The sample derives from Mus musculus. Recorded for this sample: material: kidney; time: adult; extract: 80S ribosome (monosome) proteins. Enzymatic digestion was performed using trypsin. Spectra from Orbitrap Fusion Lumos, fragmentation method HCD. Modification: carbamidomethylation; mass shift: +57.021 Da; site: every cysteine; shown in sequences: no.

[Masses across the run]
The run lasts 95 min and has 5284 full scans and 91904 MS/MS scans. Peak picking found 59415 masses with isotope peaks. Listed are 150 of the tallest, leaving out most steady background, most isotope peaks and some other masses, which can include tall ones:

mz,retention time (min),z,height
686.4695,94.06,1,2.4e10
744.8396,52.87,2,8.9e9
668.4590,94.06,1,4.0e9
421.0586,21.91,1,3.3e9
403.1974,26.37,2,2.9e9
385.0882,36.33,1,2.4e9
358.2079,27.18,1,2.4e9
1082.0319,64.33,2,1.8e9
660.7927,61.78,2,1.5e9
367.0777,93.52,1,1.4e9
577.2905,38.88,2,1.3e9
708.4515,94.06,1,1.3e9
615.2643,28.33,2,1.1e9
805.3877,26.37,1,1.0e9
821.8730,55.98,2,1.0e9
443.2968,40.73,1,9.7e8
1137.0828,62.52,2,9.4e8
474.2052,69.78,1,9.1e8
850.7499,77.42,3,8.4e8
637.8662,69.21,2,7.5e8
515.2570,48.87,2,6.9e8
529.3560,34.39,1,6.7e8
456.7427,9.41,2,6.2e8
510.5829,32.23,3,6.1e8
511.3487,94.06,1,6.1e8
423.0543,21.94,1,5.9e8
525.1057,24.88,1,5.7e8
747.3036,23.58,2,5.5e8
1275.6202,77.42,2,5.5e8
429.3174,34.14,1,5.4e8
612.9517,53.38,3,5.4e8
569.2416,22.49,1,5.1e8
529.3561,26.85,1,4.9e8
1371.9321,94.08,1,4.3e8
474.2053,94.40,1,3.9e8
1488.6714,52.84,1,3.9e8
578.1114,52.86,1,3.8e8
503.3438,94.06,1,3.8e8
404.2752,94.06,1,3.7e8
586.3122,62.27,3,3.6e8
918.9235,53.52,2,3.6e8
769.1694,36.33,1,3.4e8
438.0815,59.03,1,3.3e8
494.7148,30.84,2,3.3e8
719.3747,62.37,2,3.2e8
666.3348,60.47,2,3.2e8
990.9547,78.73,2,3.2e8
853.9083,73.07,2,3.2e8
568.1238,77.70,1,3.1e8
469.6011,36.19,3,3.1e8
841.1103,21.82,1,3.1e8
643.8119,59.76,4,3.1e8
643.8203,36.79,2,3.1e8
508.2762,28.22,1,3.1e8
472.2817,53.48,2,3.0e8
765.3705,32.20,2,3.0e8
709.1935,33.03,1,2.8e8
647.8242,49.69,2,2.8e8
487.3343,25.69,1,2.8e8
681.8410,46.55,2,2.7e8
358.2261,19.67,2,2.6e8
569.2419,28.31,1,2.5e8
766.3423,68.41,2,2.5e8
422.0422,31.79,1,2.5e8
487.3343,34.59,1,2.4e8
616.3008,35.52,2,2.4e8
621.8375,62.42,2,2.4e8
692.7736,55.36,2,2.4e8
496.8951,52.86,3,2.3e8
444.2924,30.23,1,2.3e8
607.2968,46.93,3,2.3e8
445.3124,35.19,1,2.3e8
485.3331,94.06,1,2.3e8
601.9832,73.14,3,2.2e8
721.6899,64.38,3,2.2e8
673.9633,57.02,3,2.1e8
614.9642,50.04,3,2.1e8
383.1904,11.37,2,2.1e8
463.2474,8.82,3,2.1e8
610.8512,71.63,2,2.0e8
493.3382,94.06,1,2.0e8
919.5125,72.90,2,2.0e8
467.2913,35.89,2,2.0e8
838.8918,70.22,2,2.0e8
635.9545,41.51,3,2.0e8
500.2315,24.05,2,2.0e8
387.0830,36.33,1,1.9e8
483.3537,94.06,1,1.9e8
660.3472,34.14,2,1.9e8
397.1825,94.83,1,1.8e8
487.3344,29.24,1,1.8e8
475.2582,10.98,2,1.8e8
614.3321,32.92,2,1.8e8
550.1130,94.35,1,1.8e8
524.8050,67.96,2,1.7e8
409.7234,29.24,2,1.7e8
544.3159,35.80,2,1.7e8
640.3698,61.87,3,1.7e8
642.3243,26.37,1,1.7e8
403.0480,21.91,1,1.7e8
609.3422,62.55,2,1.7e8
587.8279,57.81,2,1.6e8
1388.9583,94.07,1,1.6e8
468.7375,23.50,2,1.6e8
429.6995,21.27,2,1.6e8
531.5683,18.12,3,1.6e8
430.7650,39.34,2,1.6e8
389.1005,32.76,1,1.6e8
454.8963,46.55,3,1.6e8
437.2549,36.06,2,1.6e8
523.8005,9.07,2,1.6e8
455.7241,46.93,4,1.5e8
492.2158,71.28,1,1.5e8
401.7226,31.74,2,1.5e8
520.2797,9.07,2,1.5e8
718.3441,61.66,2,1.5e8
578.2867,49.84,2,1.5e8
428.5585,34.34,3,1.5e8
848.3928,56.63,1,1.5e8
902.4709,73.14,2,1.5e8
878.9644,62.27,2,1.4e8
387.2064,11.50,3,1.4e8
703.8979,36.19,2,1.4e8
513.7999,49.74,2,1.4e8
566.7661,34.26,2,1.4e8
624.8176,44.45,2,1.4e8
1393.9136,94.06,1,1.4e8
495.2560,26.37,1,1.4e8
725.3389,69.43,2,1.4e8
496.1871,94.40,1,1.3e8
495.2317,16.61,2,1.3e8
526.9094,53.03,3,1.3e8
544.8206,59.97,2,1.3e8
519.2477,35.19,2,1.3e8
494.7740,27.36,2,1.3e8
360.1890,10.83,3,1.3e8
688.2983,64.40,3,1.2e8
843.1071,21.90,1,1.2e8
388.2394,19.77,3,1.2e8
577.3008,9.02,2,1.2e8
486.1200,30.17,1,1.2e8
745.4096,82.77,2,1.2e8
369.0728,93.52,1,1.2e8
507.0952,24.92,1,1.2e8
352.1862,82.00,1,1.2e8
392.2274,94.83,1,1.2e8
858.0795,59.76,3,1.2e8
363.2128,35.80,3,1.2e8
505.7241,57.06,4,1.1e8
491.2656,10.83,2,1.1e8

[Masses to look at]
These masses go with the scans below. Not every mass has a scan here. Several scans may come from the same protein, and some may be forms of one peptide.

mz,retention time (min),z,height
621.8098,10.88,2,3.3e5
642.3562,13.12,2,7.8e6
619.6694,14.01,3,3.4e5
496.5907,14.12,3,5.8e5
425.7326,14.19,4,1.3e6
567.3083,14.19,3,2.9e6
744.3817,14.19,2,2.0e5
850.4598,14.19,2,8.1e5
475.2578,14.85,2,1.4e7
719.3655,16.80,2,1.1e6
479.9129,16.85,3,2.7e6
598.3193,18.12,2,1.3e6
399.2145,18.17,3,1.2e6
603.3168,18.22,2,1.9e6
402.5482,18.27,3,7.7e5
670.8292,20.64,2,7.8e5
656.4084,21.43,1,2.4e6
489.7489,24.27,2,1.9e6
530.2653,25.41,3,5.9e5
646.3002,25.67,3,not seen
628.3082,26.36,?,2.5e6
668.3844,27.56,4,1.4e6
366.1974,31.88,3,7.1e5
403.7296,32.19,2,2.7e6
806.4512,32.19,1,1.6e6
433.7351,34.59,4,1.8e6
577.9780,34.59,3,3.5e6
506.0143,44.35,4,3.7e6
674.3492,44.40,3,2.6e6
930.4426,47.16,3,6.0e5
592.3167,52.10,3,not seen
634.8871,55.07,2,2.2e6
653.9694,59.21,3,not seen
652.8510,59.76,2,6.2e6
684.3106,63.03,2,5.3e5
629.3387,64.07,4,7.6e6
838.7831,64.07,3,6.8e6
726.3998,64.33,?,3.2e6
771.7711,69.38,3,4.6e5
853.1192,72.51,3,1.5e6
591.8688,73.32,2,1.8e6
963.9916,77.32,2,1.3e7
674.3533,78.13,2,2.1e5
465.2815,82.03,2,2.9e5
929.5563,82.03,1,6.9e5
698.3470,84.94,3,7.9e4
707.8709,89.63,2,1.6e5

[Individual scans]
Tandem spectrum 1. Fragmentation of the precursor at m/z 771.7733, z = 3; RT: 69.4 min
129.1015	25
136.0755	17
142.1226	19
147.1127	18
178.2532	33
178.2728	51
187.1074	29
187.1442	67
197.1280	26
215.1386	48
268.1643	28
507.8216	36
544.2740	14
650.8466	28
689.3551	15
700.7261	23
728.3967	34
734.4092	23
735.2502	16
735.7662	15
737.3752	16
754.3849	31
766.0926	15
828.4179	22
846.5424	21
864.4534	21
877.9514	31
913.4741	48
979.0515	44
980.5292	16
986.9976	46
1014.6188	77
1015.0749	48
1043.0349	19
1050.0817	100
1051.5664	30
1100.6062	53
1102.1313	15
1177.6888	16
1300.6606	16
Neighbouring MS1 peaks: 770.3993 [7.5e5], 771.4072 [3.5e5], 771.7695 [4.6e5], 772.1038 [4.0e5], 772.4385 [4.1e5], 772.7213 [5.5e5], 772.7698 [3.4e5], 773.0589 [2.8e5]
Marked peaks: [(129.10, "y(1)-H2O"), (136.08, "imm Y"), (147.11, "y(1)"), (187.14, "y(3)^2"), (197.13, "b(2)-H2O"), (215.14, "b(2)"), (268.16, "b(3)-H2O"), (507.82, "y(9)^2"), (766.09, "parent-NH3^3"), (846.54, "y(7)"), (864.45, "b(16)^2"), (979.05, "y(17)^2"), (1014.62, "y(9)"), (1050.08, "y(19)^2"), (1100.61, "y(20)^2"), (1177.69, "y(10)")]
Call: ITAASQEHGLKYPAFIVNLIK
Probability correct: 0.90
Source protein: Large ribosomal subunit protein bL20m (Mrpl20, Q9CQL4)

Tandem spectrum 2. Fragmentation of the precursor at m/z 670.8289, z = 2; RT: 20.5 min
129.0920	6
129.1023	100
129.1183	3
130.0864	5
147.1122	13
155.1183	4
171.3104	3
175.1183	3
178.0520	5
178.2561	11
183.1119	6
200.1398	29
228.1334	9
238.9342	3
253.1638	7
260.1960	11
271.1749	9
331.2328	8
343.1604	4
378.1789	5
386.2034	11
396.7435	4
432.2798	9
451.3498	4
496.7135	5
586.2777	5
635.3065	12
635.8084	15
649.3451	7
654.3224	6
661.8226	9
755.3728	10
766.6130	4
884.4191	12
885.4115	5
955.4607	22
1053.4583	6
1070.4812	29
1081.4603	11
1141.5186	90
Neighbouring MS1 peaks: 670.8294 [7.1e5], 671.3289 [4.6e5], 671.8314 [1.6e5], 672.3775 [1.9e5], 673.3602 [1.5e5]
Marked peaks: [(129.10, "y(1)-H2O"), (130.09, "y(1)-NH3"), (147.11, "y(1)"), (183.11, "b(2)-NH3"), (200.14, "b(2)"), (253.16, "b(3)-H2O"), (260.20, "y(2)"), (271.17, "b(3)"), (331.23, "y(3)"), (386.20, "b(4)"), (432.28, "y(4)"), (496.71, "b(9)-H2O^2"), (586.28, "b(6)"), (635.31, "y(11)^2"), (635.81, "y(11)^2 iso1"), (661.82, "parent-H2O^2"), (755.37, "y(6)"), (884.42, "y(7)"), (955.46, "y(8)"), (1053.46, "y(9)-NH3"), (1070.48, "y(9)"), (1081.46, "b(10)"), (1141.52, "y(10)")]
Call: AKADAECYTALK
Probability correct: 0.99
Source protein: Erlin-2 (Erlin2, Q8BFZ9)

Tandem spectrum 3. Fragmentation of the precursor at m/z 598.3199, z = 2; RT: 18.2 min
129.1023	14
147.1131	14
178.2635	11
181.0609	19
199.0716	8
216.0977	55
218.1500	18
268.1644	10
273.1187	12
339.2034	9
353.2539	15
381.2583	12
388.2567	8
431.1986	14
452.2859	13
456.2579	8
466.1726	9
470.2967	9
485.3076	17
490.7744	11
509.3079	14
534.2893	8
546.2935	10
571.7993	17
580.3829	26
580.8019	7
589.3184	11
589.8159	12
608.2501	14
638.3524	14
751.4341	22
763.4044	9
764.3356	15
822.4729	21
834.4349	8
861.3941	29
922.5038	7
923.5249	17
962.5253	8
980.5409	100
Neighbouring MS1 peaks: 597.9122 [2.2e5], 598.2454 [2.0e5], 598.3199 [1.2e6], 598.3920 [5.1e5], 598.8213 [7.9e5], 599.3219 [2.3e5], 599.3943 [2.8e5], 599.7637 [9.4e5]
Marked peaks: [(129.10, "y(1)-H2O"), (147.11, "y(1)"), (199.07, "b(2)-NH3"), (216.10, "b(2)"), (218.15, "y(2)"), (273.12, "b(3)"), (490.77, "y(9)^2"), (509.31, "y(4)"), (534.29, "int. LEKY"), (546.29, "y(10)-NH3^2"), (589.32, "parent-H2O^2"), (589.82, "parent-H2O^2 iso1"), (638.35, "y(5)"), (751.43, "y(6)"), (822.47, "y(7)"), (923.52, "y(8)"), (962.53, "y(9)-H2O"), (980.54, "y(9)")]
Call: SQGTALEKYAK
Probability correct: 0.99
Source protein: Malate dehydrogenase, cytoplasmic (Mdh1, P14152)

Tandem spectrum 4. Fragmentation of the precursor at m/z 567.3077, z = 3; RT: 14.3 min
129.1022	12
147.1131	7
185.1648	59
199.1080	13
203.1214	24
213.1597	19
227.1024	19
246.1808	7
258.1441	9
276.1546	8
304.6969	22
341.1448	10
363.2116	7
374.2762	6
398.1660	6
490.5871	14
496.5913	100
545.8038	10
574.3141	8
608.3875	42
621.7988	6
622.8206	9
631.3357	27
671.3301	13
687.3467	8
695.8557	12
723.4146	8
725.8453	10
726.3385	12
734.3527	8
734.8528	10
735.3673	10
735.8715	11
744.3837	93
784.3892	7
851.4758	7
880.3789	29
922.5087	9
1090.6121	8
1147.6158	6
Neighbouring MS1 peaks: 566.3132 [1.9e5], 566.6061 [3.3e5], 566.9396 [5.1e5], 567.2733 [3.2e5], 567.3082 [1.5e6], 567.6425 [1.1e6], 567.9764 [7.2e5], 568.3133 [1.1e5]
Marked peaks: [(129.10, "y(1)-H2O"), (147.11, "y(1)"), (185.16, "a(2)"), (199.11, "int. PE-CO"), (213.16, "b(2)"), (227.10, "int. PE"), (246.18, "y(2)"), (304.70, "y(5)^2"), (341.14, "int. PEN"), (363.21, "int. PHK"), (374.28, "y(3)"), (398.17, "int. PENG"), (496.59, "y(14)^3"), (545.80, "y(10)^2"), (574.31, "y(11)^2"), (608.39, "y(5)"), (622.82, "y(12)-NH3^2"), (631.34, "y(12)^2"), (687.35, "y(13)-NH3^2"), (695.86, "y(13)^2"), (723.41, "y(6)"), (735.87, "y(14)-NH3^2"), (744.38, "y(14)^2"), (851.48, "y(7)"), (922.51, "y(8)"), (1147.62, "y(11)")]
Call: VIPENGPAAQDPHKVK
Probability correct: 0.99
Source protein: 2-oxoglutarate dehydrogenase complex component E1 (Ogdh, Q60597)

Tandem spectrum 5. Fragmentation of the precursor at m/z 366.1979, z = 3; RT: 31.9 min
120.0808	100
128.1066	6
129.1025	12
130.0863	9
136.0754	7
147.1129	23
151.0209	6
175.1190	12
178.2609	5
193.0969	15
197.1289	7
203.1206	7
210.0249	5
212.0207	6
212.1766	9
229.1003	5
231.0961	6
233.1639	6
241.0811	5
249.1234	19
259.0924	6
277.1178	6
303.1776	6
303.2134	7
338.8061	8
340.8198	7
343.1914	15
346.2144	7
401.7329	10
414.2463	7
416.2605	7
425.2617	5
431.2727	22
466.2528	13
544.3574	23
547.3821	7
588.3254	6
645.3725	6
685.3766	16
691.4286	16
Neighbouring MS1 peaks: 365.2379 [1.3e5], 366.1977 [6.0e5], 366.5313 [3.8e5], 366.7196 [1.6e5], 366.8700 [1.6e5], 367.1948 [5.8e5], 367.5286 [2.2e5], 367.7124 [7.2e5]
Marked peaks: [(120.08, "imm F"), (129.10, "y(1)-H2O"), (130.09, "y(1)-NH3"), (147.11, "y(1)"), (231.10, "int. EE-CO"), (241.08, "int. EE-H2O"), (249.12, "a(2)"), (259.09, "int. EE"), (277.12, "b(2)"), (303.21, "y(2)"), (346.21, "y(5)^2"), (401.73, "y(6)-H2O^2"), (414.25, "y(3)-NH3"), (431.27, "y(3)"), (466.25, "y(7)-H2O^2"), (544.36, "y(4)"), (691.43, "y(5)")]
Call: FEEFLQRK
Probability correct: 0.99
Source protein: 2-oxoglutarate dehydrogenase complex component E1 (Ogdh, Q60597)

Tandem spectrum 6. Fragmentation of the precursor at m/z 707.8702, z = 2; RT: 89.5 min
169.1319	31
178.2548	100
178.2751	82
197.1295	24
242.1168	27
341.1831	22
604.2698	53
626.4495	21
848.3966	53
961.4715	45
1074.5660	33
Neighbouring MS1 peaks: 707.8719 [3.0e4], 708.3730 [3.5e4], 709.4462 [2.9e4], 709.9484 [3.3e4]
Marked peaks: [(341.18, "b(4)"), (848.40, "y(7)"), (961.47, "y(8)"), (1074.57, "y(9)")]
Call: SGVPLIENGMIER
Probability correct: 0.90
Source protein: Protein patched homolog 2 (Ptch2, O35595)

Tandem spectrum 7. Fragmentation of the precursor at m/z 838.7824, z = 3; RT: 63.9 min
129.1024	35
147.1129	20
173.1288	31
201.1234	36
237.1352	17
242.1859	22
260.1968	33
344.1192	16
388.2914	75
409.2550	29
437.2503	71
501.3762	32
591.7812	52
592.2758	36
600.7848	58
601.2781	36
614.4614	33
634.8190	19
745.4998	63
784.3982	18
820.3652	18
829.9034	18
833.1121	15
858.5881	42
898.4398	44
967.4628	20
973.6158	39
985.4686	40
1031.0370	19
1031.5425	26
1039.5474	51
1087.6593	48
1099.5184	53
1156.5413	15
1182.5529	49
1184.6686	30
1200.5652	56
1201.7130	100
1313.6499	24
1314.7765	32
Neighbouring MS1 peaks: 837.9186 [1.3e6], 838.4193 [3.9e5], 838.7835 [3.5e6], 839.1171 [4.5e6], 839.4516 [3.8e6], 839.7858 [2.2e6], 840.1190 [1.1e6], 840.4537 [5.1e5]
Marked peaks: [(129.10, "y(1)-H2O"), (147.11, "y(1)"), (173.13, "a(2)"), (201.12, "b(2)"), (237.14, "int. VH"), (242.19, "y(2)-H2O"), (260.20, "y(2)"), (344.12, "int. NND"), (388.29, "y(3)"), (409.26, "a(4)"), (437.25, "b(4)"), (501.38, "y(4)"), (591.78, "b(11)-H2O^2"), (592.28, "b(11)-NH3^2"), (600.78, "b(11)^2"), (614.46, "y(5)"), (745.50, "y(6)"), (784.40, "b(7)"), (820.37, "b(15)-NH3^2"), (833.11, "parent-NH3^3"), (858.59, "y(7)"), (898.44, "b(8)"), (967.46, "b(9)-H2O"), (973.62, "y(8)"), (985.47, "b(9)"), (1031.04, "y(18)-NH3^2"), (1031.54, "y(18)-NH3^2 iso1"), (1039.55, "y(18)^2"), (1087.66, "y(9)"), (1099.52, "b(10)"), (1182.55, "b(11)-H2O"), (1184.67, "y(10)-NH3"), (1200.57, "b(11)"), (1313.65, "b(12)"), (1314.78, "y(11)")]
Call: SIVHPSYNSNTLNNDIMLIKLK
Probability correct: 0.99
Source protein: Serine protease 1 (PRSS1, P00760, Bos taurus), a common contaminant

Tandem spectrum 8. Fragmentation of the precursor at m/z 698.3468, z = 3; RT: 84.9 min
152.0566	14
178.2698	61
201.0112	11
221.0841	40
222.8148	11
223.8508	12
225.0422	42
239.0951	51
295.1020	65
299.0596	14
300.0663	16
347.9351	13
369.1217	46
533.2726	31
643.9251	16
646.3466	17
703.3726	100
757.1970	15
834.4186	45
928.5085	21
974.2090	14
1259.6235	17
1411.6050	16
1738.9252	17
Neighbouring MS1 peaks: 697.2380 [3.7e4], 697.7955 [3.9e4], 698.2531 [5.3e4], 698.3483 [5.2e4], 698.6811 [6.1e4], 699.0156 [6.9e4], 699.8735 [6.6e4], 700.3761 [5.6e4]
Marked peaks: [(533.27, "y(4)"), (646.35, "y(5)"), (703.37, "y(6)"), (834.42, "y(7)"), (928.51, "b(8)"), (1259.62, "b(11)")]
Call: LKTLEEDVMEAMGIQETR
Probability correct: 0.90
Source protein: Large ribosomal subunit protein uL24m (Mrpl24, Q9CQ06)

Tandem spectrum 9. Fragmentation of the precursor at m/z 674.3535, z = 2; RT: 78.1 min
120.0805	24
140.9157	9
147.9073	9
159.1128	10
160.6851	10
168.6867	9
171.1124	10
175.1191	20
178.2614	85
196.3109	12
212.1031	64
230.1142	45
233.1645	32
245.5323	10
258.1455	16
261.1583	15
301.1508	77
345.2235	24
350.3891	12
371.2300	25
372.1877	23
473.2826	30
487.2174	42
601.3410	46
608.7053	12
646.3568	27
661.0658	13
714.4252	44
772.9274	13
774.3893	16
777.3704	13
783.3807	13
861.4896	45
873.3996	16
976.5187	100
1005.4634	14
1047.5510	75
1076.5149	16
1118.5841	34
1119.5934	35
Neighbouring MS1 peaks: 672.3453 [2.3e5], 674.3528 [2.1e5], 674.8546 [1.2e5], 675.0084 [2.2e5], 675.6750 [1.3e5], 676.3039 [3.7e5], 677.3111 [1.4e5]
Marked peaks: [(120.08, "imm F"), (171.11, "int. VA"), (175.12, "y(1)"), (212.10, "b(2)-H2O"), (230.11, "b(2)"), (233.16, "int. FI-CO"), (261.16, "int. FI"), (301.15, "b(3)"), (345.22, "y(3)"), (372.19, "b(4)"), (473.28, "y(4)"), (487.22, "b(5)"), (601.34, "y(5)"), (714.43, "y(6)"), (861.49, "y(7)"), (976.52, "y(8)"), (1047.55, "y(9)"), (1118.58, "y(10)"), (1119.59, "y(10) iso1")]
Call: [Carbamyl]-SVAADFIQQGIR
Probability correct: 0.90
Source protein: Dehydrogenase/reductase SDR family member 6 (Bdh2, Q8JZV9)

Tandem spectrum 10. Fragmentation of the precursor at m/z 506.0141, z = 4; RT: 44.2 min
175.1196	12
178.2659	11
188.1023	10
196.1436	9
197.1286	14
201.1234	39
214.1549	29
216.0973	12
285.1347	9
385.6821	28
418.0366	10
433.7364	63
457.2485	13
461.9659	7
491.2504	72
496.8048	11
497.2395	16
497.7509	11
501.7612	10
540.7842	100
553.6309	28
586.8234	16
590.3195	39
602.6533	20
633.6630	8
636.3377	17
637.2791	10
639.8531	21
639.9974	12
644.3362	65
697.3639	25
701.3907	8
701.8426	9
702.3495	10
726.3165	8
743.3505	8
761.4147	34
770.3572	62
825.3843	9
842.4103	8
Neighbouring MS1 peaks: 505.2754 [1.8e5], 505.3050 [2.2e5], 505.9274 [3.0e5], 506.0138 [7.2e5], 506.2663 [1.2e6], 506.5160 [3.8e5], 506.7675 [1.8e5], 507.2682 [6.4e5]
Marked peaks: [(175.12, "y(1)"), (188.10, "a(2)"), (216.10, "b(2)"), (285.13, "int. FH"), (433.74, "y(6)^2"), (491.25, "y(7)^2"), (501.76, "parent-NH3^4"), (540.78, "y(8)^2"), (553.63, "y(13)^3"), (590.32, "y(9)^2"), (602.65, "y(14)^3"), (636.34, "y(15)^3"), (639.85, "y(10)^2"), (697.36, "y(11)^2"), (726.32, "b(6)-NH3"), (743.35, "b(6)"), (761.41, "y(12)^2"), (825.38, "b(7)-NH3"), (842.41, "b(7)")]
Call: NTFHKDVVVDLVCYRR
Probability correct: 0.99
Source protein: 2-oxoglutarate dehydrogenase complex component E1 (Ogdh, Q60597)

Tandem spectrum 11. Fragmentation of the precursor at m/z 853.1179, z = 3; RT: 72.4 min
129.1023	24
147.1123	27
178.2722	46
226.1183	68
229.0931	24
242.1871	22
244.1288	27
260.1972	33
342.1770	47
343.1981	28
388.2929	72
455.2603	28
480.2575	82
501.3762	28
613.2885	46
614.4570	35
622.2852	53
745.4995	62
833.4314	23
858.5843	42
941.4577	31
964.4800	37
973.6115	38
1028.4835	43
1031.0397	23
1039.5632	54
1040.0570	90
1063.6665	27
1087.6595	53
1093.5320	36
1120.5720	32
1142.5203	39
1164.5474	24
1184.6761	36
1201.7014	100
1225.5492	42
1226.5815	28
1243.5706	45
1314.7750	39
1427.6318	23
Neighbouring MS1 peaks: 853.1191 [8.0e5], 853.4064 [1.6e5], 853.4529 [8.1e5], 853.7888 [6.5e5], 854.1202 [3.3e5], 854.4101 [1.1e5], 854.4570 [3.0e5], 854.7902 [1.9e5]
Against scan 7, this peptide measures about 43.01 Da heavier. Recurring here: that scan's y(4), y(5), y(6), y(7), y(8), y(9), y(11) and y(18)^2. Shifted by that mass: that scan's b(2) to 244.13, b(4) to 480.26, b(8) to 941.46, b(9) to 1028.48, b(10) to 1142.52.
Marked peaks: [(129.10, "y(1)-H2O"), (147.11, "y(1)"), (226.12, "b(2)-H2O"), (229.09, "int. NN"), (242.19, "y(2)-H2O"), (244.13, "b(2)"), (260.20, "y(2)"), (342.18, "int. LNN"), (343.20, "b(3)"), (388.29, "y(3)"), (480.26, "b(4)"), (501.38, "y(4)"), (613.29, "b(11)-H2O^2"), (614.46, "y(5)"), (622.29, "b(11)^2"), (745.50, "y(6)"), (858.58, "y(7)"), (941.46, "b(8)"), (973.61, "y(8)"), (1028.48, "b(9)"), (1031.04, "y(18)-NH3^2"), (1039.56, "y(18)^2"), (1040.06, "y(18)^2 iso1"), (1087.66, "y(9)"), (1142.52, "b(10)"), (1184.68, "y(10)-NH3"), (1201.70, "y(10)"), (1225.55, "b(11)-H2O"), (1243.57, "b(11)"), (1314.78, "y(11)")]
Call: [Carbamyl]-SIVHPSYNSNTLNNDIMLIKLK
Probability correct: 0.90
Source protein: Serine protease 1 (PRSS1, P00760, Bos taurus), a common contaminant

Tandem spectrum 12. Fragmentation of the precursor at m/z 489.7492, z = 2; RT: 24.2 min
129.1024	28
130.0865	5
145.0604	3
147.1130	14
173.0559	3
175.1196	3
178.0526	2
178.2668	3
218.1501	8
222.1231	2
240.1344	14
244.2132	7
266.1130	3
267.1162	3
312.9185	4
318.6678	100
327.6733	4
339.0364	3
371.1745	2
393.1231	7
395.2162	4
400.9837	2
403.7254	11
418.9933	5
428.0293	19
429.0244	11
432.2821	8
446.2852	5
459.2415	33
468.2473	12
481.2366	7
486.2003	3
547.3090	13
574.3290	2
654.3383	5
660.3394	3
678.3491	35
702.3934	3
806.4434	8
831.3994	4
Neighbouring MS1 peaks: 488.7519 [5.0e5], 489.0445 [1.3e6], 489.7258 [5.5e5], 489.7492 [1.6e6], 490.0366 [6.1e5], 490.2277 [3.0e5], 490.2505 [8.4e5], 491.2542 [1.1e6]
Marked peaks: [(129.10, "y(1)-H2O"), (130.09, "y(1)-NH3"), (145.06, "a(1)"), (147.11, "y(1)"), (173.06, "b(1)"), (218.15, "y(2)"), (395.22, "y(7)-NH3^2"), (403.73, "y(7)^2"), (432.28, "y(4)"), (481.24, "parent-NH3^2"), (547.31, "y(5)"), (660.34, "y(6)-H2O"), (678.35, "y(6)"), (806.44, "y(7)")]
Call: [Carbamyl]-EKMDLTAK
Probability correct: 0.90
Source protein: Malate dehydrogenase, cytoplasmic (Mdh1, P14152)

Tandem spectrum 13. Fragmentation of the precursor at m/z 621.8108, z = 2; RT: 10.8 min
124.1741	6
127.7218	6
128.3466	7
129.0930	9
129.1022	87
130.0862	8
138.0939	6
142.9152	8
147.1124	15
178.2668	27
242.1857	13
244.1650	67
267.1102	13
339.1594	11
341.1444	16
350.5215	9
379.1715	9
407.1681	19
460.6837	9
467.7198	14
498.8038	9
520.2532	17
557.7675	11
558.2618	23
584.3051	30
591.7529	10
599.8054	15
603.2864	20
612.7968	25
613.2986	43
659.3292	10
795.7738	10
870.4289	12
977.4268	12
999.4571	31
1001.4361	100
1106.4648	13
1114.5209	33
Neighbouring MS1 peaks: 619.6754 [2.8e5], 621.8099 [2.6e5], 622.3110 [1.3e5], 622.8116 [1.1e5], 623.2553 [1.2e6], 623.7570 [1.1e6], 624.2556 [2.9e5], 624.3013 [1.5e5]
Marked peaks: [(129.10, "y(1)-H2O"), (130.09, "y(1)-NH3"), (147.11, "y(1)"), (242.19, "b(2)"), (244.17, "y(2)"), (341.14, "int. EPN"), (557.77, "y(10)^2"), (584.31, "y(5)"), (612.80, "parent-H2O^2"), (613.30, "parent-NH3^2"), (659.33, "b(6)"), (870.43, "b(8)"), (999.46, "b(9)"), (1001.44, "y(9)"), (1114.52, "y(10)")]
Call: KIGACEPNEPK
Probability correct: 0.99
Source protein: ATP-dependent RNA helicase DHX29 (Dhx29, Q6PGC1)

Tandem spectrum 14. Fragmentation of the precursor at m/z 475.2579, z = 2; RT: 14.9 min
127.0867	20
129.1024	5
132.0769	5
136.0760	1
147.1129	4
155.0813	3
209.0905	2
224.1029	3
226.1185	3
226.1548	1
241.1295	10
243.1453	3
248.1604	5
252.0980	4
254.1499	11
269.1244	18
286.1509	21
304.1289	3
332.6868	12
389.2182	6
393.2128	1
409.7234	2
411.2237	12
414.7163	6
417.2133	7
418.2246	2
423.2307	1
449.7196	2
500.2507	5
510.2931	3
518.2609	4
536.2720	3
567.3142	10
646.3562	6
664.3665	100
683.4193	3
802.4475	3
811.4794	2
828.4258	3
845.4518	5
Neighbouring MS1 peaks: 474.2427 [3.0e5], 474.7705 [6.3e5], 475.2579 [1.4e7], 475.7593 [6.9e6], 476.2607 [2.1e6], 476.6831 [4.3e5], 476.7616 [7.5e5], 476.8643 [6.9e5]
Marked peaks: [(127.09, "int. PG-CO"), (129.10, "y(1)-H2O"), (136.08, "imm Y"), (147.11, "y(1)"), (155.08, "int. PG"), (248.16, "y(2)"), (254.15, "int. PGV"), (269.12, "b(2)-NH3"), (286.15, "b(2)"), (332.69, "y(6)^2"), (393.21, "y(3)-H2O"), (409.72, "y(7)-NH3^2"), (411.22, "y(3)"), (417.21, "int. PGVY"), (510.29, "y(4)"), (518.26, "int. PGVYT"), (567.31, "y(5)"), (646.36, "y(6)-H2O"), (664.37, "y(6)")]
Call: NK[Carbamyl]PGVYTK
Probability correct: 0.80
Also possible: [Carbamyl]-NKPGVYTK (0.05)
The doubt is over which residue is modified.
Source protein: Serine protease 1 (PRSS1, P00760, Bos taurus), a common contaminant

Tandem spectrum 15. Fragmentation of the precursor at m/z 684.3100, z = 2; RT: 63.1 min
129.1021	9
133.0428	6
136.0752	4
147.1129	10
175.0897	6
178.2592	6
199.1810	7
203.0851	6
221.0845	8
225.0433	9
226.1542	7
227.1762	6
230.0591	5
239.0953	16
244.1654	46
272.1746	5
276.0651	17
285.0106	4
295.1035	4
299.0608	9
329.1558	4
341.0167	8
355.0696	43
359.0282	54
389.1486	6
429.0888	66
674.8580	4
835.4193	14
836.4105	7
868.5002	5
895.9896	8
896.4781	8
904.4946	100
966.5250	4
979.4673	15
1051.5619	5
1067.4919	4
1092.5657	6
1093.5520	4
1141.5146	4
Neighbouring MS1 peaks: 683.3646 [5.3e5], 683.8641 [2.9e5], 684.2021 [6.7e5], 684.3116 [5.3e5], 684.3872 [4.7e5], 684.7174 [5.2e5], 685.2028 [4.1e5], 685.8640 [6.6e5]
Marked peaks: [(129.10, "y(1)-H2O"), (133.04, "a(1)"), (147.11, "y(1)"), (276.07, "b(2)"), (389.15, "b(3)"), (835.42, "y(7)"), (979.47, "y(9)"), (1092.57, "y(10)")]
Call: CDLGSPEDFLSK
Probability correct: 0.90
Source protein: ATP-dependent RNA helicase DHX29 (Dhx29, Q6PGC1)

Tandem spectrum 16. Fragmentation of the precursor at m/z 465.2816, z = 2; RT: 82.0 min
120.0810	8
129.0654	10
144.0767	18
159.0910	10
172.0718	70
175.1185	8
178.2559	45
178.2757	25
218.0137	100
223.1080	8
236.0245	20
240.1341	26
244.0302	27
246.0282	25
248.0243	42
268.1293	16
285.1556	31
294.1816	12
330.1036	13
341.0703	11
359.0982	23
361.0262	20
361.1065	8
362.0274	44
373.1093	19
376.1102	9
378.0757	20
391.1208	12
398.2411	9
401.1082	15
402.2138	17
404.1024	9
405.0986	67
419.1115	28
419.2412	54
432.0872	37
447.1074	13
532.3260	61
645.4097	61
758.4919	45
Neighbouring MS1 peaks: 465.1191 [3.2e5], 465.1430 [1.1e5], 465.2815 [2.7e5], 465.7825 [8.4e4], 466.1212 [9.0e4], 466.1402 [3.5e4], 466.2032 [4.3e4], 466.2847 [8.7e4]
Marked peaks: [(120.08, "imm F"), (144.08, "a(1)"), (172.07, "b(1)"), (175.12, "y(1)"), (268.13, "b(2)-NH3"), (285.16, "b(2)"), (398.24, "b(3)"), (402.21, "y(3)-NH3"), (419.24, "y(3)"), (532.33, "y(4)"), (645.41, "y(5)"), (758.49, "y(6)")]
Call: [Carbamyl]-QILLPFR
Probability correct: 0.90
Source protein: 2-oxoglutarate dehydrogenase complex component E1 (Ogdh, Q60597)

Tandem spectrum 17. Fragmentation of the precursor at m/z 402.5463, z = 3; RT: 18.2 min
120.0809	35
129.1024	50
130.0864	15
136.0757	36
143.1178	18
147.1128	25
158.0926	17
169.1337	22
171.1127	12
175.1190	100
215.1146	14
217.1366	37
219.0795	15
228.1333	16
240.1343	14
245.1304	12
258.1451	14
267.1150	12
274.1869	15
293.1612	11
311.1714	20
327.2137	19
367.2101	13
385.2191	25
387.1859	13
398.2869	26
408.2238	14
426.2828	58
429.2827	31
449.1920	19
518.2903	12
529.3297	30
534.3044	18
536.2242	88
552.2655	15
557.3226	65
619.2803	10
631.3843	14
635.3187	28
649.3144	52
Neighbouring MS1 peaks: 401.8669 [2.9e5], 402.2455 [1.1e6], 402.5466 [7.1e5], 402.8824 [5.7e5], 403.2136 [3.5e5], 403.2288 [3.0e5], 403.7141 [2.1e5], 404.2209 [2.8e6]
Marked peaks: [(158.09, "y(1)-NH3"), (175.12, "y(1)"), (327.21, "b(3)"), (398.29, "a(4)"), (426.28, "b(4)"), (449.19, "y(3)"), (529.33, "a(5)"), (536.22, "y(4)"), (557.32, "b(5)"), (649.31, "y(5)")]
Call: RAVVMISCNR
Probability correct: 0.99
Source protein: Cation-dependent mannose-6-phosphate receptor (M6pr, P24668)

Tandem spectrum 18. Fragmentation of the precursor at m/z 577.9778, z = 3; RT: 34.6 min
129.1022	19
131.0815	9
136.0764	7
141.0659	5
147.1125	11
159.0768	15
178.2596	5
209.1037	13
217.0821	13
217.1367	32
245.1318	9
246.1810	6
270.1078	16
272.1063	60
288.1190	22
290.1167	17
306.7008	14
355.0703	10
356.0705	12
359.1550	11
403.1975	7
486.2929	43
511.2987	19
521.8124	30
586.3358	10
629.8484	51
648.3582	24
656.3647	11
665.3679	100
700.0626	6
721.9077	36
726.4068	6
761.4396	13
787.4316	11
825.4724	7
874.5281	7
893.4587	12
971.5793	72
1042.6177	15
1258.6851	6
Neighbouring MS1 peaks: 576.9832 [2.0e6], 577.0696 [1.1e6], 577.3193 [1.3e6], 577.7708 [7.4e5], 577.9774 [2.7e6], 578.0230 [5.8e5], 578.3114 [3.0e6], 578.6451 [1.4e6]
Marked peaks: [(129.10, "y(1)-H2O"), (131.08, "a(2)"), (141.07, "b(2)-H2O"), (147.11, "y(1)"), (159.08, "b(2)"), (217.08, "int. SE"), (217.14, "int. MI-CO"), (245.13, "int. MI"), (246.18, "y(2)"), (270.11, "int. ASE-H2O"), (272.11, "b(3)-H2O"), (288.12, "int. ASE"), (290.12, "b(3)"), (359.16, "int. ASEA"), (403.20, "b(4)"), (486.29, "y(8)^2"), (511.30, "y(4)"), (521.81, "y(9)^2"), (586.34, "y(10)^2"), (629.85, "y(11)^2"), (648.36, "y(5)"), (656.36, "y(12)-H2O^2"), (665.37, "y(12)^2"), (721.91, "y(13)^2"), (726.41, "int. PLLHHQ"), (761.44, "y(6)"), (787.43, "y(14)^2"), (874.53, "y(7)"), (971.58, "y(8)"), (1042.62, "y(9)"), (1258.69, "y(11)")]
Call: GTMIASEAPLLHHQVK
Probability correct: 0.99
Source protein: Large ribosomal subunit protein uL24m (Mrpl24, Q9CQ06)

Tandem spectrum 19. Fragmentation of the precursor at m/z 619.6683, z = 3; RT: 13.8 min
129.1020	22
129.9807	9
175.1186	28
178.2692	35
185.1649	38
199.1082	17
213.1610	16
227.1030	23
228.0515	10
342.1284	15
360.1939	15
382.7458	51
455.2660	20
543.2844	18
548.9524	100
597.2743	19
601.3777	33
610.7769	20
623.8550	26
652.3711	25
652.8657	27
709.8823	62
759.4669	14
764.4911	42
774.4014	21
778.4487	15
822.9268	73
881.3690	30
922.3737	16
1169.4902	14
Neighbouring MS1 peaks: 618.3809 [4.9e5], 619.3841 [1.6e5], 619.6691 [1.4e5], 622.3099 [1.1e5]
Against scan 4, the neutral mass is about 157.08 Da heavier. Shared peaks include scan 4's b(2). Shifted by that mass, divided by the ion's charge: that scan's y(12)^2 to 709.88 (y(13)^2 here), y(13)^2 to 774.40 (y(14)^2 here), y(14)^2 to 822.93 (y(15)^2 here), y(14)^3 to 548.95 (y(15)^3 here).
Marked peaks: [(175.12, "y(1)"), (185.16, "a(2)"), (199.11, "int. PE-CO"), (213.16, "b(2)"), (227.10, "int. PE"), (342.13, "int. PEN[Deamidated]"), (382.75, "y(6)^2"), (548.95, "y(15)^3"), (623.86, "y(11)^2"), (652.37, "y(12)^2"), (709.88, "y(13)^2"), (764.49, "y(6)"), (774.40, "y(14)^2"), (822.93, "y(15)^2")]
Call: VIPEN[Deamidated]GPAAQDPHKVKR
Probability correct: 0.90
Source protein: 2-oxoglutarate dehydrogenase complex component E1 (Ogdh, Q60597)

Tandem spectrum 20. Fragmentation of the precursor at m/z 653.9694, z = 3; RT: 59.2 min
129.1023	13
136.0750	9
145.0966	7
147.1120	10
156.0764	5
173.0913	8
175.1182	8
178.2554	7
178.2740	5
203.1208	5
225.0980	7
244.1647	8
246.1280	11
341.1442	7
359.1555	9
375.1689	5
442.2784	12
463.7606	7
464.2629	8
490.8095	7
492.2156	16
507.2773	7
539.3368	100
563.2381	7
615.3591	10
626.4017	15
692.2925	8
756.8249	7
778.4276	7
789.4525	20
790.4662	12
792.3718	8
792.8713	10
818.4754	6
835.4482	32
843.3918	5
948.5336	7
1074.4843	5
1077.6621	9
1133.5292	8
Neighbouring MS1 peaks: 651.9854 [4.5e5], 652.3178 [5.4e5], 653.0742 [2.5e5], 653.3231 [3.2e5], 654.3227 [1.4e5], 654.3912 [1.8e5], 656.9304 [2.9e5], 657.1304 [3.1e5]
Marked peaks: [(156.08, "y(1)"), (246.13, "a(2)"), (375.17, "b(3)"), (792.37, "y(13)^2"), (792.87, "y(13)^2 iso1"), (1074.48, "y(8)")]
Call: CLTPPESVPEKCFWAH isolated at M+2
Probability correct: 0.40
Source protein: N-acetylgalactosamine-6-sulfatase (Galns, Q571E4), if the peptide is right

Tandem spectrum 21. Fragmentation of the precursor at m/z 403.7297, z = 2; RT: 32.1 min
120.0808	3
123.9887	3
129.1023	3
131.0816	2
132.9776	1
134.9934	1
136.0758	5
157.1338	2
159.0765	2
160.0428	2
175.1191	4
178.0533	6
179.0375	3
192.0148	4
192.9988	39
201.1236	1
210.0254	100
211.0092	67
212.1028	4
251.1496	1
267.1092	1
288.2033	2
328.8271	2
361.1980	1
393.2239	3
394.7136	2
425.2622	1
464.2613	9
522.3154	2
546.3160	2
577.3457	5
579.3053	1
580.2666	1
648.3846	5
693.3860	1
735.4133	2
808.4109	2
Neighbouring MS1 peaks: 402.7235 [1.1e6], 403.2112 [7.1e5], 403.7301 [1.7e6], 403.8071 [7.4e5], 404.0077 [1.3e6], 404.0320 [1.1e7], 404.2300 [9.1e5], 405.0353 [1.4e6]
Marked peaks: [(120.08, "imm F"), (131.08, "a(2)"), (159.08, "b(2)"), (175.12, "y(1)"), (212.10, "b(3)-H2O"), (393.22, "y(3)"), (464.26, "y(4)"), (577.35, "y(5)"), (648.38, "y(6)"), (735.41, "y(7)")]
Call: ASALAFAR
Probability correct: 0.90
Source protein: Dehydrogenase/reductase SDR family member 6 (Bdh2, Q8JZV9)

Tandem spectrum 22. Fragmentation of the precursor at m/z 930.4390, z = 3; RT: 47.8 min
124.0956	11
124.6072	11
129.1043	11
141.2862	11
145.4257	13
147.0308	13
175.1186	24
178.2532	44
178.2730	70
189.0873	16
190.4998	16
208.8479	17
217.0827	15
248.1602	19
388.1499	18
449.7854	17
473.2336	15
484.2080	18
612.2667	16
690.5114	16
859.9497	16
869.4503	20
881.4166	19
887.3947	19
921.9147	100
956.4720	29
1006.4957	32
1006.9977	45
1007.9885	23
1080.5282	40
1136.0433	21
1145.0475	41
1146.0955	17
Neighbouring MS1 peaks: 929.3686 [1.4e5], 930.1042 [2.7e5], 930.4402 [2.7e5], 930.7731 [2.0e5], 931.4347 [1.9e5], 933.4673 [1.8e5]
Marked peaks: no ion series assigned
Call: no peptide assigned

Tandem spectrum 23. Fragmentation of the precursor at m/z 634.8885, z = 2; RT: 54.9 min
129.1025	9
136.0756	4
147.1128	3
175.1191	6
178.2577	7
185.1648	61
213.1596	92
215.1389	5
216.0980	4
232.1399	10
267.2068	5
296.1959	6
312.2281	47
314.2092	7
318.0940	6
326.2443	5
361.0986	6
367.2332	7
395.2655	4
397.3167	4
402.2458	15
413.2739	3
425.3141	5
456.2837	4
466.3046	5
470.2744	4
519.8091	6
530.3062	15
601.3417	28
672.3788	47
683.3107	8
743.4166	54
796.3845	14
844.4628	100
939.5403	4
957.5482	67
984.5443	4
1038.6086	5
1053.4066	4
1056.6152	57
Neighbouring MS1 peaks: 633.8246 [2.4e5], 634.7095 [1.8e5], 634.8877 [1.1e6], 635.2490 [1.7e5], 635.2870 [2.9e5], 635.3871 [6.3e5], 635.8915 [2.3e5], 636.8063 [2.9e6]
Marked peaks: [(175.12, "y(1)"), (185.16, "a(2)"), (213.16, "b(2)"), (215.14, "int. LT"), (232.14, "y(2)"), (296.20, "int. VLT-H2O"), (312.23, "b(3)"), (314.21, "int. VLT"), (326.24, "int. IVL"), (397.32, "a(4)"), (402.25, "y(4)"), (425.31, "b(4)"), (470.27, "y(10)-H2O^2"), (519.81, "y(11)-H2O^2"), (530.31, "y(5)"), (601.34, "y(6)"), (672.38, "y(7)"), (743.42, "y(8)"), (844.46, "y(9)"), (939.54, "y(10)-H2O"), (957.55, "y(10)"), (1038.61, "y(11)-H2O"), (1056.62, "y(11)")]
Call: VIVLTAAAQGIGR
Probability correct: 0.99
Source protein: Dehydrogenase/reductase SDR family member 6 (Bdh2, Q8JZV9)

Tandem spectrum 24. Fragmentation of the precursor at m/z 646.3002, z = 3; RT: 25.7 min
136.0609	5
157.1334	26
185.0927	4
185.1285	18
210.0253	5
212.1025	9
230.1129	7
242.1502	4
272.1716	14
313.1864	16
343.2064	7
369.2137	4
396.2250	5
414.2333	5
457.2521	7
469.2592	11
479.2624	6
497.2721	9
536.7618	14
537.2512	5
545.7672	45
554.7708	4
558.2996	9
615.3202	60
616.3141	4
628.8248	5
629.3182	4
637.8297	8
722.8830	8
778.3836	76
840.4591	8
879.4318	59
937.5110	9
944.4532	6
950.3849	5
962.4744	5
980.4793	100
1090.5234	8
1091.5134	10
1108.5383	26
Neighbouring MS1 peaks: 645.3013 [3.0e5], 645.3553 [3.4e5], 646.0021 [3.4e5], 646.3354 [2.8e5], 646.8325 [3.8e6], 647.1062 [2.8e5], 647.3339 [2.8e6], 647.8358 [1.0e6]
Marked peaks: [(722.88, "y(12)^2")]
Call: EDCSPADKPYIEEARR isolated at M+1
Probability correct: 0.60
Source protein: Carboxymethylenebutenolidase homolog (Cmbl, Q8R1G2), if the peptide is right

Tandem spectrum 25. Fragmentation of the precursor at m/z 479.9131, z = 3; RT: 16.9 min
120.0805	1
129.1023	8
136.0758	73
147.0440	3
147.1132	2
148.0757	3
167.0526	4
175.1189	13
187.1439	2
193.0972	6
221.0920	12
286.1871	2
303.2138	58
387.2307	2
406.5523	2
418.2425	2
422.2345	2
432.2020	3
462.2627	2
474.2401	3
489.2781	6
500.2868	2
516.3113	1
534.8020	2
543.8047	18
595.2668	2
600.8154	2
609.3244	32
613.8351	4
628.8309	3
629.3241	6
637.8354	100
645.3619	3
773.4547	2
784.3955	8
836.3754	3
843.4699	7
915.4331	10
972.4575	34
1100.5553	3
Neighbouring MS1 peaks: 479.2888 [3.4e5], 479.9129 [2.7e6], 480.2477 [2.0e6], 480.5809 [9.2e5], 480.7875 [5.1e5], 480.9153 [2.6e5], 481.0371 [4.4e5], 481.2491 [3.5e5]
Marked peaks: [(136.08, "imm Y"), (175.12, "y(1)"), (193.10, "a(2)"), (221.09, "b(2)"), (286.19, "y(2)-NH3"), (303.21, "y(2)"), (406.55, "y(11)^3"), (418.24, "y(3)"), (422.23, "y(8)^2"), (432.20, "int. GMSR"), (474.24, "parent-NH3^3"), (489.28, "y(4)"), (500.29, "y(9)^2"), (534.80, "y(10)-H2O^2"), (543.80, "y(10)^2"), (595.27, "b(5)"), (600.82, "y(11)-NH3^2"), (609.32, "y(11)^2"), (628.83, "y(12)-H2O^2"), (629.32, "y(12)-NH3^2"), (637.84, "y(12)^2"), (836.38, "b(8)"), (843.47, "y(8)")]
Call: YGMSRPGSIADKR
Probability correct: 0.99
Source protein: Large ribosomal subunit protein uL24m (Mrpl24, Q9CQ06)

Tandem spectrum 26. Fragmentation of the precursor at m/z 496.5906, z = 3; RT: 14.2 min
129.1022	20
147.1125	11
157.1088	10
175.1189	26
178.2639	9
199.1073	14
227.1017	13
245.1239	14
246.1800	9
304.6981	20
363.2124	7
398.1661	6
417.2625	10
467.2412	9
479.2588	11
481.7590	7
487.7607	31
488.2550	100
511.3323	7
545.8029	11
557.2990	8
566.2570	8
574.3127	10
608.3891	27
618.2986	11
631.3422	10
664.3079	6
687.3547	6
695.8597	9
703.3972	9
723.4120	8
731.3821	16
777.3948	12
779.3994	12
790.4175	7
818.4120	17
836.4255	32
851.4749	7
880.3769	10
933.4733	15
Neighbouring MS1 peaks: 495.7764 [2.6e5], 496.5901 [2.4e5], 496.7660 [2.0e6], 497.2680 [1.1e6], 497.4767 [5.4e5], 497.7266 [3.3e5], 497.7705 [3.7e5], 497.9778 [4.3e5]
Compared with scan 4, the neutral mass is about 212.15 Da lighter. Shared peaks include that scan's y(5), y(5)^2, y(6), y(7), y(10)^2, y(11)^2, y(12)^2 and y(13)^2.
Marked peaks: [(129.10, "y(1)-H2O"), (147.11, "y(1)"), (199.11, "a(2)"), (227.10, "b(2)"), (246.18, "y(2)"), (304.70, "y(5)^2"), (363.21, "int. PHK"), (398.17, "b(4)"), (511.33, "y(4)"), (545.80, "y(10)^2"), (566.26, "b(6)"), (574.31, "y(11)^2"), (608.39, "y(5)"), (631.34, "y(12)^2"), (695.86, "y(13)^2"), (723.41, "y(6)"), (851.47, "y(7)"), (880.38, "b(9)")]
Call: PENGPAAQDPHKVK
Probability correct: 0.99
Source protein: 2-oxoglutarate dehydrogenase complex component E1 (Ogdh, Q60597)

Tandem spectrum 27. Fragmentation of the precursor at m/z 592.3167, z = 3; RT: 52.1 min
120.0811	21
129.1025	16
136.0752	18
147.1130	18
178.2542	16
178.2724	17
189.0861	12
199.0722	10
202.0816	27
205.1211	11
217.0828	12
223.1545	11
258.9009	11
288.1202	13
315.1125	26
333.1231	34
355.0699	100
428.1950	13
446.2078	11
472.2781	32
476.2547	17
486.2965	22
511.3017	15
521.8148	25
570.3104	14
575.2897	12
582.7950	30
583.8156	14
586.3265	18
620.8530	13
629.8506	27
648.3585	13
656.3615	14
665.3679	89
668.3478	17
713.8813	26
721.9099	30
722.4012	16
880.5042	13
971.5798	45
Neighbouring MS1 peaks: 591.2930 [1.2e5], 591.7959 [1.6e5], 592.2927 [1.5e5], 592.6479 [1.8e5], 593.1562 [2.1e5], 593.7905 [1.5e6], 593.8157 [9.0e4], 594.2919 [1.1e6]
Relative to scan 18, this peptide measures about 43.02 Da heavier. Shared peaks include that scan's y(4), y(5), y(8), y(8)^2, y(9)^2, y(11)^2, y(12)^2 and y(13)^2. Moved by the same mass: that scan's b(4) to 446.21.
Marked peaks: [(129.10, "y(1)-H2O"), (147.11, "y(1)"), (189.09, "int. SE-CO"), (199.07, "int. SE-H2O"), (202.08, "b(2)"), (217.08, "int. SE"), (288.12, "int. ASE"), (315.11, "b(3)-H2O"), (333.12, "b(3)"), (428.20, "b(4)-H2O"), (446.21, "b(4)"), (486.30, "y(8)^2"), (511.30, "y(4)"), (521.81, "y(9)^2"), (629.85, "y(11)^2"), (648.36, "y(5)"), (656.36, "y(12)-H2O^2"), (665.37, "y(12)^2"), (721.91, "y(13)^2"), (971.58, "y(8)")]
Call: [Carbamyl]-GTMIASEAPLLHHQVK
Probability correct: 0.80
Source protein: Large ribosomal subunit protein uL24m (Mrpl24, Q9CQ06), if the peptide is right

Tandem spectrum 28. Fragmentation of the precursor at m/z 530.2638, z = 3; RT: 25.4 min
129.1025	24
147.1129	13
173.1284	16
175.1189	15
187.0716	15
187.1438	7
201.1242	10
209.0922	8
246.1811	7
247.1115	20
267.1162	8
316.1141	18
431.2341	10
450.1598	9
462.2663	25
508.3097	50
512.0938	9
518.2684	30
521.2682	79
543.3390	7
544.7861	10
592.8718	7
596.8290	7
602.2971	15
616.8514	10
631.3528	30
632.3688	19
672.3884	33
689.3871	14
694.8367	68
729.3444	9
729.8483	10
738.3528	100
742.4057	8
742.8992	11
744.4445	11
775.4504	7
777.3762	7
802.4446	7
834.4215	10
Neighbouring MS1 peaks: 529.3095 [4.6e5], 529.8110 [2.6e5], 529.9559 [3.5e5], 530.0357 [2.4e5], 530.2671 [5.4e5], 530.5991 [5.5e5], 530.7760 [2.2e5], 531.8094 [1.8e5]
Marked peaks: [(173.13, "a(2)"), (175.12, "y(1)"), (201.12, "b(2)"), (544.79, "y(9)^2"), (602.30, "y(10)^2"), (694.84, "y(12)^2"), (729.34, "b(7)"), (738.35, "y(13)^2")]
Call: LSGQDVERGTFSHR
Probability correct: 0.90
Source protein: 2-oxoglutarate dehydrogenase complex component E1 (Ogdh, Q60597)

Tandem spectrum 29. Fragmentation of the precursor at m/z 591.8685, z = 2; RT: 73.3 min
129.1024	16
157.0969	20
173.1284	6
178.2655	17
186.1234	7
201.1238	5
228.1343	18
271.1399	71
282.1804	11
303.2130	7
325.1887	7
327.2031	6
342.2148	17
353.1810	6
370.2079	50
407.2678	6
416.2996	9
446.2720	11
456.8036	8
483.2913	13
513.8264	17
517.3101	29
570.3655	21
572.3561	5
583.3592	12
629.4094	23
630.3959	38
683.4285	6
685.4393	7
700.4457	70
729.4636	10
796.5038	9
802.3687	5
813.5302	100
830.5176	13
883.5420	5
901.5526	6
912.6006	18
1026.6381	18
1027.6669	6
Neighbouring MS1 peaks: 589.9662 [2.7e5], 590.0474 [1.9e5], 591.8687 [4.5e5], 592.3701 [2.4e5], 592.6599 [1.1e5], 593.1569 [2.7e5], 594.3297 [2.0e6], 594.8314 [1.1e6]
Marked peaks: [(129.10, "a(1)"), (157.10, "b(1)"), (271.14, "b(2)"), (303.21, "y(2)"), (327.20, "int. NVL"), (342.21, "a(3)"), (353.18, "b(3)-NH3"), (370.21, "b(3)"), (407.27, "y(7)^2"), (416.30, "y(3)"), (456.80, "y(8)^2"), (483.29, "b(4)"), (513.83, "y(9)^2"), (583.36, "parent-NH3^2"), (629.41, "y(5)"), (700.45, "y(6)"), (796.50, "y(7)-NH3"), (813.53, "y(7)"), (912.60, "y(8)"), (1026.64, "y(9)")]
Call: [Carbamyl]-LNVLANVIRK
Probability correct: 0.90
Source protein: 2-oxoglutarate dehydrogenase complex component E1 (Ogdh, Q60597)

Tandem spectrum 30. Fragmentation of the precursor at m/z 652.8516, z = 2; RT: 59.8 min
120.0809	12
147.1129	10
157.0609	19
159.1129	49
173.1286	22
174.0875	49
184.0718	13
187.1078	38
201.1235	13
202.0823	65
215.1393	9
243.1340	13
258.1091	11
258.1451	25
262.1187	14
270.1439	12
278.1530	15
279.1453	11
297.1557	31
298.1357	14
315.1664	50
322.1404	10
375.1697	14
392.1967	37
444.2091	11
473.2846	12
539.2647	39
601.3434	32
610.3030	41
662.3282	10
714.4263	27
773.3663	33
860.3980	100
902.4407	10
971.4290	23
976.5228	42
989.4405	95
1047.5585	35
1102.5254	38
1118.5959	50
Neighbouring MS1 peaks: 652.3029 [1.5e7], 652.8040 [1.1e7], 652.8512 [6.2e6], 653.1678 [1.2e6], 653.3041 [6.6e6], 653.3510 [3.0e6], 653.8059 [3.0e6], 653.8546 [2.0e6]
Compared with scan 9, this peptide measures about 43.00 Da lighter. Recurring here: that scan's y(4), y(5), y(6), y(8), y(9) and y(10). Moved by the same mass: that scan's b(2) to 187.11, b(3) to 258.15, b(5) to 444.21.
Marked peaks: [(120.08, "imm F"), (159.11, "a(2)"), (187.11, "b(2)"), (258.11, "int. AAD"), (258.15, "b(3)"), (444.21, "b(5)"), (473.28, "y(4)"), (601.34, "y(5)"), (714.43, "y(6)"), (976.52, "y(8)"), (1047.56, "y(9)"), (1118.60, "y(10)")]
Call: SVAADFIQQGIR
Probability correct: 0.99
Source protein: Dehydrogenase/reductase SDR family member 6 (Bdh2, Q8JZV9)
Likely also present: NSLESYAFNMK, 2+, precursor 652.30. Ions: y(1) 147.11, b(2) 202.08, y(2) 278.15, b(3) 315.17, y(3) 392.20, y(4) 539.26, y(5) 610.30, y(6) 773.37, y(7) 860.40, y(8) 989.44, y(9) 1102.53

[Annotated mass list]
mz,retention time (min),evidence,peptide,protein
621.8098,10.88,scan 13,KIGACEPNEPK,Dhx29
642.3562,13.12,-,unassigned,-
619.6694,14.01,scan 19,VIPEN[Deamidated]GPAAQDPHKVKR,Ogdh
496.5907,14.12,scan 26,PENGPAAQDPHKVK,Ogdh
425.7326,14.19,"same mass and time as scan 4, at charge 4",VIPENGPAAQDPHKVK,Ogdh
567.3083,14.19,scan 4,VIPENGPAAQDPHKVK,Ogdh
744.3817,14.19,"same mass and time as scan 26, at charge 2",PENGPAAQDPHKVK,Ogdh
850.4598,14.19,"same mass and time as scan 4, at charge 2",VIPENGPAAQDPHKVK,Ogdh
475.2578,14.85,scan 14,NK[Carbamyl]PGVYTK (site uncertain),"PRSS1 of Bos taurus, a contaminant"
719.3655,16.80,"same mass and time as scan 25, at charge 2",YGMSRPGSIADKR,Mrpl24
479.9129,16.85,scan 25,YGMSRPGSIADKR,Mrpl24
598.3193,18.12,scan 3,SQGTALEKYAK,Mdh1
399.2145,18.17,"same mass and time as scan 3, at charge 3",SQGTALEKYAK,Mdh1
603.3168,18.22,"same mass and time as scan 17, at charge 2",RAVVMISCNR,M6pr
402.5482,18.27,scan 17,RAVVMISCNR,M6pr
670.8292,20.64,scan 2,AKADAECYTALK,Erlin2
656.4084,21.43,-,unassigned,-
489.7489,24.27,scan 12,[Carbamyl]-EKMDLTAK,Mdh1
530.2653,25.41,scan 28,LSGQDVERGTFSHR,Ogdh
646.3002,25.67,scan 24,EDCSPADKPYIEEARR isolated at M+1 (uncertain),"Cmbl, if the peptide is right"
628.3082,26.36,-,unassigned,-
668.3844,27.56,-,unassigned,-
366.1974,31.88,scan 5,FEEFLQRK,Ogdh
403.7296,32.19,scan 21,ASALAFAR,Bdh2
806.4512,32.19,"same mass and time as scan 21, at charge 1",ASALAFAR,Bdh2
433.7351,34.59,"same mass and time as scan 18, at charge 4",GTMIASEAPLLHHQVK,Mrpl24
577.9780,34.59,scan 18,GTMIASEAPLLHHQVK,Mrpl24
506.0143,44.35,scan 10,NTFHKDVVVDLVCYRR,Ogdh
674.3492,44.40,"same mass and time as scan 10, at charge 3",NTFHKDVVVDLVCYRR,Ogdh
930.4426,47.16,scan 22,unassigned,-
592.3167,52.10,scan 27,[Carbamyl]-GTMIASEAPLLHHQVK (uncertain),"Mrpl24, if the peptide is right"
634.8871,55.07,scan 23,VIVLTAAAQGIGR,Bdh2
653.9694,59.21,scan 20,CLTPPESVPEKCFWAH isolated at M+2 (only a guess),"Galns, if the peptide is right"
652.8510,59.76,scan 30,SVAADFIQQGIR,Bdh2
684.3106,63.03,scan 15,CDLGSPEDFLSK,Dhx29
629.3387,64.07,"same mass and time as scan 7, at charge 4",SIVHPSYNSNTLNNDIMLIKLK,"PRSS1 of Bos taurus, a contaminant"
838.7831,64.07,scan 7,SIVHPSYNSNTLNNDIMLIKLK,"PRSS1 of Bos taurus, a contaminant"
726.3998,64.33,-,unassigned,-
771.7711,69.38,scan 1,ITAASQEHGLKYPAFIVNLIK,Mrpl20
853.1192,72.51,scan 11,[Carbamyl]-SIVHPSYNSNTLNNDIMLIKLK,"PRSS1 of Bos taurus, a contaminant"
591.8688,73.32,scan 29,[Carbamyl]-LNVLANVIRK,Ogdh
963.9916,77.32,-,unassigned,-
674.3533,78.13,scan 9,[Carbamyl]-SVAADFIQQGIR,Bdh2
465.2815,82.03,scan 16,[Carbamyl]-QILLPFR,Ogdh
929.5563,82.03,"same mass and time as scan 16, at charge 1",[Carbamyl]-QILLPFR,Ogdh
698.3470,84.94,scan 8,LKTLEEDVMEAMGIQETR,Mrpl24
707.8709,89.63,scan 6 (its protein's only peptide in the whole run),SGVPLIENGMIER,Ptch2 (rests on one peptide)

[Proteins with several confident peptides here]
- Scans 3 and 12: 2 peptides of Malate dehydrogenase, cytoplasmic (Mdh1, P14152). These scans cover residues 111-121 and 311-318 of its 334 residues.
- Scans 4, 5, 10, 16, 19, 26, 28 and 29: 8 peptides of 2-oxoglutarate dehydrogenase complex component E1 (Ogdh, Q60597). These scans cover residues 264-271, 315-324, 495-510, 673-686, 845-851 and 884-900 of its 1023 residues.
- Scans 7, 11 and 14: 2 peptides of Serine protease 1 (PRSS1, P00760, Bos taurus), a common contaminant. These scans cover residues 93-114 and 224-231 of its 246 residues.
- Scans 8, 18 and 25: 3 peptides of Large ribosomal subunit protein uL24m (Mrpl24, Q9CQ06). These scans cover residues 21-33, 106-121 and 191-208 of its 216 residues. Scan 27 may belong here too.
- Scans 9, 21, 23 and 30: 3 peptides of Dehydrogenase/reductase SDR family member 6 (Bdh2, Q8JZV9). These scans cover residues 8-28 and 160-171 of its 245 residues.
- Scans 13 and 15: 2 peptides of ATP-dependent RNA helicase DHX29 (Dhx29, Q6PGC1). These scans cover residues 1024-1035 and 1054-1064 of its 1365 residues.